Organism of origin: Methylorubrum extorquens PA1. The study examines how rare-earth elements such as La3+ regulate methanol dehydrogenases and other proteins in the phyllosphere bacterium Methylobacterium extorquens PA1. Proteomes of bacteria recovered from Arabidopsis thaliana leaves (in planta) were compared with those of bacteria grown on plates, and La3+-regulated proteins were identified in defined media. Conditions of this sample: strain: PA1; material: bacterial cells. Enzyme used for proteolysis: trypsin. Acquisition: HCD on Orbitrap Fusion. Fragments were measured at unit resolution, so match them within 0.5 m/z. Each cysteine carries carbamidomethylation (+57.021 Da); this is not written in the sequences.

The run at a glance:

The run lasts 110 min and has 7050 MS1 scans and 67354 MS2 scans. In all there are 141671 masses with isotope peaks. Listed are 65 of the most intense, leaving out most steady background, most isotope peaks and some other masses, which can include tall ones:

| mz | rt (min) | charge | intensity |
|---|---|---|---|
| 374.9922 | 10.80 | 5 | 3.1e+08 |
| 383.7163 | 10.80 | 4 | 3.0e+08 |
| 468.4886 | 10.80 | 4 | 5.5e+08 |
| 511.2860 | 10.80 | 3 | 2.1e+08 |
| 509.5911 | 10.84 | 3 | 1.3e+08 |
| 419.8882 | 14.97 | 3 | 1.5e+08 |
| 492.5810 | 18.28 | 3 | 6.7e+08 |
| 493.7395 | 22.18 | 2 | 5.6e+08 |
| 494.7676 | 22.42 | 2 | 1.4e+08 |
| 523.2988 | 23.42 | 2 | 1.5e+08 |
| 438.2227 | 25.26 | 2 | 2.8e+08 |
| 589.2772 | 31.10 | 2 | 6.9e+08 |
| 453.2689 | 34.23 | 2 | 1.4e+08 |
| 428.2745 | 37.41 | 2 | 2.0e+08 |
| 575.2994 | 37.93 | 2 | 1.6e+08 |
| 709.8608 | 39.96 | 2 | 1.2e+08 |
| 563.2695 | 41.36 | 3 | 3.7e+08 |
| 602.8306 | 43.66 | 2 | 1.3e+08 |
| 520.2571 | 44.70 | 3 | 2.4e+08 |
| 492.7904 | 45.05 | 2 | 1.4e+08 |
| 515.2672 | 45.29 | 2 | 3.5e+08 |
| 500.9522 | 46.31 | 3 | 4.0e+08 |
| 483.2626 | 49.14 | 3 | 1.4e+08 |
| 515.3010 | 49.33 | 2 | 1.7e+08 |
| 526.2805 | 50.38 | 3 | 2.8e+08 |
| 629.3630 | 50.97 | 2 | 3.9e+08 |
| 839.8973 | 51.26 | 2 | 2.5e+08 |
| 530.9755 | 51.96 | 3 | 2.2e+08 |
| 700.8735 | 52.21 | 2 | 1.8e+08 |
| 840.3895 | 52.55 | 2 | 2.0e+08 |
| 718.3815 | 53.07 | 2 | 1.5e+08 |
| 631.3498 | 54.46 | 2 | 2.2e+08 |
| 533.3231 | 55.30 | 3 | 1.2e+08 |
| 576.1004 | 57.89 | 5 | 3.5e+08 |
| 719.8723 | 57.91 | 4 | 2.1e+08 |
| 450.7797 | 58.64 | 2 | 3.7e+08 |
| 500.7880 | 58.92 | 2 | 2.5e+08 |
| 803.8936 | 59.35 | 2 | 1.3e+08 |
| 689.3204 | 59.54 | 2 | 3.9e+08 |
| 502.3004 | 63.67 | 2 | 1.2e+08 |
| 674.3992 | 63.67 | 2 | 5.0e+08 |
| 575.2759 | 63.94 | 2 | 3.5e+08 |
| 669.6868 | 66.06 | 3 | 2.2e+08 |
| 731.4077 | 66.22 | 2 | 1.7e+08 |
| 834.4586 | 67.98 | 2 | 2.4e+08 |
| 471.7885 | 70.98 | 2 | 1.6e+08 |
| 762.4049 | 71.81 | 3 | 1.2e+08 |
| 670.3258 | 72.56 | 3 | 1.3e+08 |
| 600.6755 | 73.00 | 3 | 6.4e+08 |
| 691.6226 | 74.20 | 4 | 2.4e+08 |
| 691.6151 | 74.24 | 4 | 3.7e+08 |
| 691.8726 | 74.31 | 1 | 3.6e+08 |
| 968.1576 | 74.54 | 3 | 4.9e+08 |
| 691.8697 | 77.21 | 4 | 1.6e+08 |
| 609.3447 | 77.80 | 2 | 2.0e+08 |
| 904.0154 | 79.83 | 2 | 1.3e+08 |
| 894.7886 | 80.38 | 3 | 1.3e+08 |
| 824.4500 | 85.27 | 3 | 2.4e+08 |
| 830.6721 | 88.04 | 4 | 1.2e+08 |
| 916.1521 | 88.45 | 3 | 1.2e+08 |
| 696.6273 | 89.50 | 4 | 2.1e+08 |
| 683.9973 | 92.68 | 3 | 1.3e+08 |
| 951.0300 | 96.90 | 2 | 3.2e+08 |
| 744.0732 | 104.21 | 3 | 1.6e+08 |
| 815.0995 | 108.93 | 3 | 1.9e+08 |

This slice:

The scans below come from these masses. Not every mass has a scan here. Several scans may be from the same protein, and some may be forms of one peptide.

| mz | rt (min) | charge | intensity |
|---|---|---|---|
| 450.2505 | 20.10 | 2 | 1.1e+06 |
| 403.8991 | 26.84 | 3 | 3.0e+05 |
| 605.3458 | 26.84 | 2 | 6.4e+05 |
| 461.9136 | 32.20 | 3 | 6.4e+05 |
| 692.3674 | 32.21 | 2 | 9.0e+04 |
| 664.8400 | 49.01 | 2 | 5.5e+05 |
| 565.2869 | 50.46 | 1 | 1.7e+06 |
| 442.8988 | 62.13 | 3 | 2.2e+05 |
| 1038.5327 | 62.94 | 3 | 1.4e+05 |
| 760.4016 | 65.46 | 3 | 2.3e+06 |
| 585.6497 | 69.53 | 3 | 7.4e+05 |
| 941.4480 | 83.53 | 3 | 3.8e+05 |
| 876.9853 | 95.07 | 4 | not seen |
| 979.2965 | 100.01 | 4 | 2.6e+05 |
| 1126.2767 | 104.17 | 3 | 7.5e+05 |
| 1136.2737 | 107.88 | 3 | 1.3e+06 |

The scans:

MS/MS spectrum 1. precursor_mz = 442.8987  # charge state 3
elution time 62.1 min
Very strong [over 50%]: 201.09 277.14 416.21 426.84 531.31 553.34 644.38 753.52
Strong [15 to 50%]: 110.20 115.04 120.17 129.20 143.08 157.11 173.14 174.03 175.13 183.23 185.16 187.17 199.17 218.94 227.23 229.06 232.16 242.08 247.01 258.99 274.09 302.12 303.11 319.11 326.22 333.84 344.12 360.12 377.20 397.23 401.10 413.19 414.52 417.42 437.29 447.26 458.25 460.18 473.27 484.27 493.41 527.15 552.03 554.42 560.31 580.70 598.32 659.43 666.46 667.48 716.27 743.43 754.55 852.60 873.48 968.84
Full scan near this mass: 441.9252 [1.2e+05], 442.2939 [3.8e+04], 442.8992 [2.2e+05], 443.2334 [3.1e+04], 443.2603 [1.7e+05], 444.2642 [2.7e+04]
Peaks accounted for: {"Imm-H": 110.20, "y1-H2O+": 157.11, "y1+": 175.13, "a2+": 218.94, "y2+": 232.16, "b2+": 247.01, "y3+": 303.11, "y6++": 333.84, "b3+": 360.12, "y7++": 377.20, "y4+": 416.21, "y8++": 426.84, "prec-H2O+++": 437.29, "y9++": 484.27, "y5+": 553.34, "y5+ iso1": 554.42, "y11++": 598.32, "y6+": 666.46, "y6+ iso1": 667.48, "y7+": 753.52, "y7+ iso1": 754.55, "y8+": 852.60}
Peptide: MDLDVSLHIAGR (firm)
From: NAD-dependent succinate-semialdehyde dehydrogenase (KEC54_23575, A0AAX3WCX7, Methylorubrum extorquens)

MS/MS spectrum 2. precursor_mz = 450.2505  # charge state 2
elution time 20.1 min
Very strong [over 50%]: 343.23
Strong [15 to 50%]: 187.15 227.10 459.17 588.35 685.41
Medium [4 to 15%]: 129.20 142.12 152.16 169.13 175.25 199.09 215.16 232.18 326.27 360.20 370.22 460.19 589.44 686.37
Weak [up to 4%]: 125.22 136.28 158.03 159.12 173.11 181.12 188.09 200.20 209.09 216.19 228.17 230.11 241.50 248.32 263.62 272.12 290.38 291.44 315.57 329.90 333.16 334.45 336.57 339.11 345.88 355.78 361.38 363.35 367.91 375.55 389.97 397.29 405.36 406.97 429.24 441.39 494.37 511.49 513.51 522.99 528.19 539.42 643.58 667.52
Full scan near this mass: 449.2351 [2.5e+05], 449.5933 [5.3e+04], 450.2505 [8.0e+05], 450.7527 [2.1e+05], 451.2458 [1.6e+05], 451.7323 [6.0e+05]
Peaks accounted for: {"y1+": 175.25, "a2+": 187.15, "b2+": 215.16, "y2+": 232.18, "y6++ or y3-NH3+": 343.23, "y3+": 360.20, "y3+ iso1": 361.38, "y4+": 459.17, "y4+ iso1": 460.19, "y5+": 588.35, "y5+ iso1": 589.44, "y6+": 685.41, "y6+ iso1": 686.37}
Peptide: LTPEVQGR (firm)
From: Tetratricopeptide repeat protein (KEC54_15415, A0AAX3W939, Methylorubrum extorquens)

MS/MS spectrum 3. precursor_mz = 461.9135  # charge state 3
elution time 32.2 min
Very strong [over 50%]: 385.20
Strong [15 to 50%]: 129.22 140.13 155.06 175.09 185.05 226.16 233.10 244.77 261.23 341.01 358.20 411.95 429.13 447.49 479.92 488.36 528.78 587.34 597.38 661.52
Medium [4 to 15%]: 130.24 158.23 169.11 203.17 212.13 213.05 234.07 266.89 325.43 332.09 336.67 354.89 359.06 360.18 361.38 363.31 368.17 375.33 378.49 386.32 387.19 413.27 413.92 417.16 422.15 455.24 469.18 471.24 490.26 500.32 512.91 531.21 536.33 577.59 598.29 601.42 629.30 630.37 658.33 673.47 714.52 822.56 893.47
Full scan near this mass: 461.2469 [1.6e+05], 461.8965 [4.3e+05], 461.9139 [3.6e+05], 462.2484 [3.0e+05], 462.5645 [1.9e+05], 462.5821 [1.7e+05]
Peaks accounted for: {"y1+": 175.09, "a2+": 203.17, "b2-H2O+": 213.05, "y6++": 363.31, "y3-NH3+": 368.17, "y3+": 385.20, "y3+ iso1": 386.32, "y7++": 411.95, "y8++": 447.49, "y4+": 500.32, "y9++": 528.78, "y10++": 577.59, "y5+": 597.38, "y5+ iso1": 598.29, "y7+": 822.56, "y8+": 893.47}
Peptide: ETPYAPKPDPIR (firm)
From: Palmitoyl-protein thioesterase ABHD10, mitochondrial (BK022_09840, A0A1S1P821, Methylorubrum extorquens)

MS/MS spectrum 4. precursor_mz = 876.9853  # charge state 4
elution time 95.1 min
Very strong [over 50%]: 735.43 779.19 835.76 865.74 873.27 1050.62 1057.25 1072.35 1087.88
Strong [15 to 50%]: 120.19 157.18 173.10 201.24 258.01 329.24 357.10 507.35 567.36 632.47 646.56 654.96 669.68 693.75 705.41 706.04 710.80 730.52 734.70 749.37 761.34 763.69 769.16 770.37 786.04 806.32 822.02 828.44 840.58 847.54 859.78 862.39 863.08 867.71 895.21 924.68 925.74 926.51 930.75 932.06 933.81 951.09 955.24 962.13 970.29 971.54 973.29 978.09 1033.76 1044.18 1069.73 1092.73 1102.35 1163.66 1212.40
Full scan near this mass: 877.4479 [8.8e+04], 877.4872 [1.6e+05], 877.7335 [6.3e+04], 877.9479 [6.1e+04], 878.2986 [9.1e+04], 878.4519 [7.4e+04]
Peaks accounted for: {"Imm-F": 120.19, "a2+": 173.10, "b3+": 258.01, "b4+": 357.10, "y12++": 735.43, "y13++": 786.04, "y7+": 828.44, "y23+++": 865.74, "y16++": 930.75, "y25+++": 932.06, "y19++": 1057.25, "y9+": 1072.35, "y30+++": 1102.35}
Peptide: AEGVLQIVTREPVGPVAAFTPWNFPINQAVRK (firm)
From: NAD-dependent succinate-semialdehyde dehydrogenase (KEC54_23575, A0AAX3WCX7, Methylorubrum extorquens)

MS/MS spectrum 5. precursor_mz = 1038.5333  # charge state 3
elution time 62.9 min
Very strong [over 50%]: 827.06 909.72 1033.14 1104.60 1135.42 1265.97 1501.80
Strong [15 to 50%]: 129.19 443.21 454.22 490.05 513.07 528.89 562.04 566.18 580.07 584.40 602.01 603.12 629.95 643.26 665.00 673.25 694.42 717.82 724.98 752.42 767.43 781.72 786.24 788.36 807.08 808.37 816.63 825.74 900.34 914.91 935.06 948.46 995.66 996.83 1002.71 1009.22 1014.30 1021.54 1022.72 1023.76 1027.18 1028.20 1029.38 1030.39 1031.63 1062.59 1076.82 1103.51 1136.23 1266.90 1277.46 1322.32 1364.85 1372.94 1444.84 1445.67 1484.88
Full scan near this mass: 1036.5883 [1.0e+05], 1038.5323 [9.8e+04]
Peaks accounted for: {"b5-NH3+": 454.22, "b6+": 584.40, "b12++": 629.95, "b18++": 948.46, "y9+": 1002.71, "b10+": 1062.59, "y10+": 1103.51, "y21++": 1135.42, "y23++": 1265.97, "y24++": 1322.32, "y13+": 1444.84, "b14+": 1484.88, "y14+": 1501.80}
Peptide: KLSAALCTGCPVILKGPEDTPASCAELVR (good)
From: NAD-dependent succinate-semialdehyde dehydrogenase (KEC54_23575, A0AAX3WCX7, Methylorubrum extorquens)

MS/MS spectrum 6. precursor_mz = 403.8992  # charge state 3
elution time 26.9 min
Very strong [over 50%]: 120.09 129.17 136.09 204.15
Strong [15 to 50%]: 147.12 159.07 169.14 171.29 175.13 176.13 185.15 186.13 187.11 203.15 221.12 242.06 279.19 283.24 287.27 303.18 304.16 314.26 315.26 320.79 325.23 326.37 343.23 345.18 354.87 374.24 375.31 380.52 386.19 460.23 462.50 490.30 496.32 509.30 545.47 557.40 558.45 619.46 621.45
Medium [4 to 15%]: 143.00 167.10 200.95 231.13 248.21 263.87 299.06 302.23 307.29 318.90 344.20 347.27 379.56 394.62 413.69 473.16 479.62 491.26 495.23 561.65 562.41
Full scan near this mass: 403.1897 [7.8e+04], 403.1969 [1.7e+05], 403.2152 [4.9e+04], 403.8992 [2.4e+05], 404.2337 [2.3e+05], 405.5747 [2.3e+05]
Peaks accounted for: {"Imm-F": 120.09, "y1-H2O+": 129.17, "y1+": 147.12, "y2-H2O+": 186.13, "y2+": 204.15, "y3+": 303.18, "b3+": 343.23, "y4+": 374.24, "b4+": 490.30}
Peptide: KITFTGSTAVGK (firm)
From: NAD-dependent succinate-semialdehyde dehydrogenase (KEC54_23575, A0AAX3WCX7, Methylorubrum extorquens)

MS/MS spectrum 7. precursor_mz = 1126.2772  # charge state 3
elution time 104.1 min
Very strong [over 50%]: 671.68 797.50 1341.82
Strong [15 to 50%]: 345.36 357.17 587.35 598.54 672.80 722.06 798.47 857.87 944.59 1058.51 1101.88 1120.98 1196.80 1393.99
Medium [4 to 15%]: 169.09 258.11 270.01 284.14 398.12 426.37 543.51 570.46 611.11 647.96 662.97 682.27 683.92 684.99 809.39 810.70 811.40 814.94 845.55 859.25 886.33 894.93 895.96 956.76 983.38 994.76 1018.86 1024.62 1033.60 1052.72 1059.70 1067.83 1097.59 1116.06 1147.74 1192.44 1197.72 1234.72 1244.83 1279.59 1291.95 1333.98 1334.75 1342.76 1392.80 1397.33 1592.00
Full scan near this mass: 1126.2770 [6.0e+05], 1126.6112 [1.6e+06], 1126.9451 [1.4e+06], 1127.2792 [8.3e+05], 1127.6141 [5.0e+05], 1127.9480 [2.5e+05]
Compared with scan 4, the neutral mass is about 128.10 Da lighter. Shared peaks include scan 4's b3+ and b4+. Shifted by that mass, divided by the ion's charge: that scan's y9+ to 944.59 (y8+ here), y12++ to 671.68 (y11++ here), y13++ to 722.06 (y12++ here).
Peaks accounted for: {"b3+": 258.11, "y3+": 345.36, "b4+": 357.17, "y5-NH3+ or a6+": 570.46, "y5+": 587.35, "b6+": 598.54, "y11++": 671.68, "y12++": 722.06, "y7+": 797.50, "y7+ iso1": 798.47, "b8+": 810.70, "b17++": 859.25, "b18++": 894.93, "y8+": 944.59, "b20++": 1018.86, "y9+": 1058.51, "y9+ iso1": 1059.70, "b11+": 1196.80, "b11+ iso1": 1197.72, "y10+": 1244.83, "y24++": 1333.98, "y11+": 1341.82, "y11+ iso1": 1342.76, "b13+": 1392.80}
Peptide: AEGVLQIVTREPVGPVAAFTPWNFPINQAVR (firm)
From: NAD-dependent succinate-semialdehyde dehydrogenase (KEC54_23575, A0AAX3WCX7, Methylorubrum extorquens)

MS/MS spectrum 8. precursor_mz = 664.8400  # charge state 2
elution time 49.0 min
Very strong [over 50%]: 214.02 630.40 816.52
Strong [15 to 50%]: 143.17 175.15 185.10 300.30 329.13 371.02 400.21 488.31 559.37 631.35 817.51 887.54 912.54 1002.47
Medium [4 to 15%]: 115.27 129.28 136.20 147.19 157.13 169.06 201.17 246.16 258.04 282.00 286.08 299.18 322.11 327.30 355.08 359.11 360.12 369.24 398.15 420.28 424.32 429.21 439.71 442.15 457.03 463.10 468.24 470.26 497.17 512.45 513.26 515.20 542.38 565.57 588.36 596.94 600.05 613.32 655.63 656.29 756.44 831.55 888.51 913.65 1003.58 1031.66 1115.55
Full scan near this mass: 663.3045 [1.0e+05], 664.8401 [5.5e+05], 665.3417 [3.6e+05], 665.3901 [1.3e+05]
Peaks accounted for: {"a2+": 115.27, "b2+": 143.17, "y1-H2O+": 157.13, "y1+": 175.15, "b3+": 214.02, "y2+": 246.16, "a4+": 299.18, "b4+": 327.30, "b5-H2O+": 424.32, "b5+": 442.15, "y4-H2O+": 470.26, "y4+": 488.31, "b6+": 513.26, "y5+": 559.37, "y6-NH3+": 613.32, "y6+": 630.40, "y6+ iso1": 631.35, "y7+": 816.52, "y7+ iso1": 817.51, "y8+": 887.54, "y8+ iso1": 888.51, "y9+": 1002.47, "y9+ iso1": 1003.58, "y10+": 1115.55}
Peptide: AAALDAWAAQNAR (firm)
From: Palmitoyl-protein thioesterase ABHD10, mitochondrial (BK022_09840, A0A1S1P821, Methylorubrum extorquens)

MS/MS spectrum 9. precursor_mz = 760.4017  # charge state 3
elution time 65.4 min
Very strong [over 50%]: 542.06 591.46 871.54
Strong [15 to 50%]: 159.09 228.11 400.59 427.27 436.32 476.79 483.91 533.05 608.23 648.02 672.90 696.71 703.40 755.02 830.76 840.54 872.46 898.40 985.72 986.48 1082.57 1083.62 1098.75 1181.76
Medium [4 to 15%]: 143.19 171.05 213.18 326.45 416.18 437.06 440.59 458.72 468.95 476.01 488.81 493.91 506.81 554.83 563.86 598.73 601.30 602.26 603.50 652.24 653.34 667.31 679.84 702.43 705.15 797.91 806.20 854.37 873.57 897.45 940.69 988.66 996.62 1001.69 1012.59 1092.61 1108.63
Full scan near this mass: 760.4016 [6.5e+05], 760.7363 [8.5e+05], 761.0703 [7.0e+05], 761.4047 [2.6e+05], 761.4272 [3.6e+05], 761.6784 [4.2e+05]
Peaks accounted for: {"Imm-W": 159.09, "y4+": 416.18, "y9++": 436.32, "b11-H2O++": 533.05, "b11++": 542.06, "b12++": 591.46, "y6+": 602.26, "b13++": 648.02, "y7+": 703.40, "b14++": 705.15, "y9+": 871.54, "y9+ iso1": 872.46, "b9+": 898.40, "y10+": 985.72, "b11+": 1082.57, "b11+ iso1": 1083.62, "y11+": 1098.75, "b12+": 1181.76}
Peptide: WRPGGGGETLAVLNPATGEAIGR (good)
From: NAD-dependent succinate-semialdehyde dehydrogenase (KEC54_23575, A0AAX3WCX7, Methylorubrum extorquens)

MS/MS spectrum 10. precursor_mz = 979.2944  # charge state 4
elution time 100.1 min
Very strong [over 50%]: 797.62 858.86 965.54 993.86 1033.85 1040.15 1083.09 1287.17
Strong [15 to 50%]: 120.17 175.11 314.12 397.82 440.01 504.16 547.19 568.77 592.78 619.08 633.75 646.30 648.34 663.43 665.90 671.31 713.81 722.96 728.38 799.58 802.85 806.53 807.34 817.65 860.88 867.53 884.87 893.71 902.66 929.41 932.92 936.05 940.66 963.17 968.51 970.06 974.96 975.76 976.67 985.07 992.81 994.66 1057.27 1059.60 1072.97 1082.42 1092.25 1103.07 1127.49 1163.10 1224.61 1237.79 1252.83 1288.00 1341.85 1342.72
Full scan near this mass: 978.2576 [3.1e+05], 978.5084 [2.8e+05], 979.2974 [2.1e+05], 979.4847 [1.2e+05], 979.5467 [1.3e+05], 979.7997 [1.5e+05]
Compared with scan 7, this peptide measures about 537.34 Da heavier. The peaks in common include scan 7's y7+, y11+ and y11++. Moved by the same mass, divided by the ion's charge: that scan's b17++ to 1127.49 (b22++ here), b18++ to 1163.10 (b23++ here), b20++ to 1287.17 (b25++ here).
Peaks accounted for: {"Imm-F": 120.17, "y1+": 175.11, "b8++": 397.82, "b10++": 504.16, "b19+++": 663.43, "y11++": 671.31, "y7+": 797.62, "b25+++": 858.86, "b16++": 867.53, "b9+": 893.71, "b18++": 965.54, "prec-H2O++++": 974.96, "b19++": 993.86, "b29+++": 1040.15, "b21++": 1092.25, "y30+++": 1103.07, "b22++": 1127.49, "b23++": 1163.10, "b25++": 1287.17, "y11+": 1341.85, "y11+ iso1": 1342.72}
Peptide: VIPARAEGVLQ(+0.98)IVTREPVGPVAAFTPWNFPINQAVR (fair)
From: NAD-dependent succinate-semialdehyde dehydrogenase (KEC54_23575, A0AAX3WCX7, Methylorubrum extorquens), if the peptide is right

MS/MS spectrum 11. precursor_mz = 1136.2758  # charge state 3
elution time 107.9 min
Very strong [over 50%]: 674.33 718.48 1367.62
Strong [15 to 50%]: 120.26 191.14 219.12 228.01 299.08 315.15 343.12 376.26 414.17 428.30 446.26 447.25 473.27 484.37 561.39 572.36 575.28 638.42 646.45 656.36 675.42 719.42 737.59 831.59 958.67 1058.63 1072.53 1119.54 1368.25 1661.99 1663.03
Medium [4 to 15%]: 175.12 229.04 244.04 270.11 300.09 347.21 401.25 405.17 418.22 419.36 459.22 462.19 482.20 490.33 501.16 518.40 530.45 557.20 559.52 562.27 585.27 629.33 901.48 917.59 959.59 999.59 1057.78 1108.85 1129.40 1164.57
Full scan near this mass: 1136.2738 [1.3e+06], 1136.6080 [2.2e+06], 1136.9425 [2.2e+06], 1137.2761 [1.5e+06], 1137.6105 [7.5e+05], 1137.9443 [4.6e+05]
Peaks accounted for: {"y1+": 175.12, "a2+": 191.14, "b2+": 219.12, "y2-H2O+": 270.11, "b4+": 447.25, "y4+": 484.37, "a5+": 490.33, "b5+": 518.40, "b6-H2O+": 557.20, "b6+": 575.28, "b7-H2O+": 656.36, "b7+": 674.33, "b7+ iso1": 675.42, "y6+": 718.48, "y6+ iso1": 719.42, "y7+ or y15++": 831.59, "y17++": 917.59, "y10+": 1164.57, "y26++": 1367.62, "y15+": 1661.99, "y15+ iso1": 1663.03}
Peptide: AFLDAGVPGDALALVYGDPAEISGYLIPHPVIR (good)
From: NAD-dependent succinate-semialdehyde dehydrogenase (KEC54_23575, A0AAX3WCX7, Methylorubrum extorquens)

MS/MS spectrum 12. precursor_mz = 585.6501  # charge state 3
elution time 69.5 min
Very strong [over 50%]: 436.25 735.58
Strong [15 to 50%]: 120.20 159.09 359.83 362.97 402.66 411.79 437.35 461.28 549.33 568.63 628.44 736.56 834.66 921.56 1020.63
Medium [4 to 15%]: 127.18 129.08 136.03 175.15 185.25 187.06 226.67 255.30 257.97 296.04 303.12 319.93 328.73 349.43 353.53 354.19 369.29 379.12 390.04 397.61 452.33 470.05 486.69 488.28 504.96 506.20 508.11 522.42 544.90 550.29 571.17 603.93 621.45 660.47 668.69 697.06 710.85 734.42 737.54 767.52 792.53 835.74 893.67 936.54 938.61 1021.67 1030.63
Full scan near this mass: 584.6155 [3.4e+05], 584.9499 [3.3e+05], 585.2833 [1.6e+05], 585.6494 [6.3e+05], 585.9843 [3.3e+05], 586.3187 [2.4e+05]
Peaks accounted for: {"Imm-F": 120.20, "Imm-W": 159.09, "y1+": 175.15, "y3+": 379.12, "b8++": 411.79, "y4+": 436.25, "y4+ iso1": 437.35, "b9-H2O++": 452.33, "b9++": 461.28, "y5+": 549.33, "y5+ iso1": 550.29, "b5+": 571.17, "b11++": 603.93, "b6+": 628.44, "b12++": 660.47, "y6+": 735.58, "y6+ iso1": 736.56, "y7+": 834.66, "y7+ iso1": 835.74, "b9+": 921.56, "b10+": 1020.63, "b10+ iso1": 1021.67, "y9+": 1030.63}
Peptide: VREGEGPPVVWLGGFR (firm)
From: Palmitoyl-protein thioesterase ABHD10, mitochondrial (BK022_09840, A0A1S1P821, Methylorubrum extorquens)

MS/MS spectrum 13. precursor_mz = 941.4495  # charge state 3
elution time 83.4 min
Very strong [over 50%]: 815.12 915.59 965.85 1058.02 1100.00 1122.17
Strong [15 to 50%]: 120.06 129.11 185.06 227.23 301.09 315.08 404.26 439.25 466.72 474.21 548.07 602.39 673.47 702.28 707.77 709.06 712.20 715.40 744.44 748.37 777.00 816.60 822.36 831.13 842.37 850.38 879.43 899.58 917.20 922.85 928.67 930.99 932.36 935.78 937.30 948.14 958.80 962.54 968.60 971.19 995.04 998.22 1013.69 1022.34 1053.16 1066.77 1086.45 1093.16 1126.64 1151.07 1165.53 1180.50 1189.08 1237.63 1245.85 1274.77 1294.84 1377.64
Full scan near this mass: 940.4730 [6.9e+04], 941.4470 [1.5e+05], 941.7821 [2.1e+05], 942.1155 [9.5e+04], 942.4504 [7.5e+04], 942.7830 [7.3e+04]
Peaks accounted for: {"Imm-F": 120.06, "y3+": 439.25, "y5+": 673.47, "y6+": 744.44, "y14++": 815.12, "y15++": 850.38, "y8+": 928.67, "prec-H2O+++": 935.78, "b17++": 948.14, "y17++": 965.85, "y18++": 1022.34, "y19++": 1058.02, "b20-H2O++": 1066.77, "y20++": 1122.17, "y11+": 1245.85, "y23++": 1294.84}
Peptide: FSDDDEALTEANRLPYGLAAYAYTR (firm)
From: NAD-dependent succinate-semialdehyde dehydrogenase (KEC54_23575, A0AAX3WCX7, Methylorubrum extorquens)

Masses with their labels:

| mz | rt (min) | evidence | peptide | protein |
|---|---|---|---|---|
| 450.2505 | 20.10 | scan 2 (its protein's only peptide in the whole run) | LTPEVQGR | Tetratricopeptide repeat protein (A0AAX3W939) (rests on one peptide) |
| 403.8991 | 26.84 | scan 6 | KITFTGSTAVGK | NAD-dependent succinate-semialdehyde dehydrogenase (A0AAX3WCX7) |
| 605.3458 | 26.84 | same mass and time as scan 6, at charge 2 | KITFTGSTAVGK | NAD-dependent succinate-semialdehyde dehydrogenase (A0AAX3WCX7) |
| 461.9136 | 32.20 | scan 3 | ETPYAPKPDPIR | Palmitoyl-protein thioesterase ABHD10, mitochondrial (A0A1S1P821) |
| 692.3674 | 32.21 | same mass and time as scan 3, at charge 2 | ETPYAPKPDPIR | Palmitoyl-protein thioesterase ABHD10, mitochondrial (A0A1S1P821) |
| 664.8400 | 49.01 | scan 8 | AAALDAWAAQNAR | Palmitoyl-protein thioesterase ABHD10, mitochondrial (A0A1S1P821) |
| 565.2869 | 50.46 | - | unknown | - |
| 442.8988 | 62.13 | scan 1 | MDLDVSLHIAGR | NAD-dependent succinate-semialdehyde dehydrogenase (A0AAX3WCX7) |
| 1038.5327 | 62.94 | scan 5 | KLSAALCTGCPVILKGPEDTPASCAELVR | NAD-dependent succinate-semialdehyde dehydrogenase (A0AAX3WCX7) |
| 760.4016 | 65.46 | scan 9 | WRPGGGGETLAVLNPATGEAIGR | NAD-dependent succinate-semialdehyde dehydrogenase (A0AAX3WCX7) |
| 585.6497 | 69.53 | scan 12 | VREGEGPPVVWLGGFR | Palmitoyl-protein thioesterase ABHD10, mitochondrial (A0A1S1P821) |
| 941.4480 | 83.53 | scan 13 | FSDDDEALTEANRLPYGLAAYAYTR | NAD-dependent succinate-semialdehyde dehydrogenase (A0AAX3WCX7) |
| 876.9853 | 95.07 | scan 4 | AEGVLQIVTREPVGPVAAFTPWNFPINQAVRK | NAD-dependent succinate-semialdehyde dehydrogenase (A0AAX3WCX7) |
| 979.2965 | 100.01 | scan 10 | VIPARAEGVLQ(+0.98)IVTREPVGPVAAFTPWNFPINQAVR (uncertain) | NAD-dependent succinate-semialdehyde dehydrogenase (A0AAX3WCX7), if the peptide is right |
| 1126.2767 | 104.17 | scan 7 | AEGVLQIVTREPVGPVAAFTPWNFPINQAVR | NAD-dependent succinate-semialdehyde dehydrogenase (A0AAX3WCX7) |
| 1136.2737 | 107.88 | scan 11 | AFLDAGVPGDALALVYGDPAEISGYLIPHPVIR | NAD-dependent succinate-semialdehyde dehydrogenase (A0AAX3WCX7) |

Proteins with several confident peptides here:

- Scans 1, 4, 5, 6, 7, 9, 11 and 13: 8 peptides of NAD-dependent succinate-semialdehyde dehydrogenase (KEC54_23575, A0AAX3WCX7, Methylorubrum extorquens). These scans cover residues 1-35, 129-233 and 391-415 of its 477 residues. Scan 10 may belong here too.
- Scans 3, 8 and 12: 3 peptides of Palmitoyl-protein thioesterase ABHD10, mitochondrial (BK022_09840, A0A1S1P821, Methylorubrum extorquens). These scans cover residues 30-45, 53-65 and 170-181 of its 261 residues.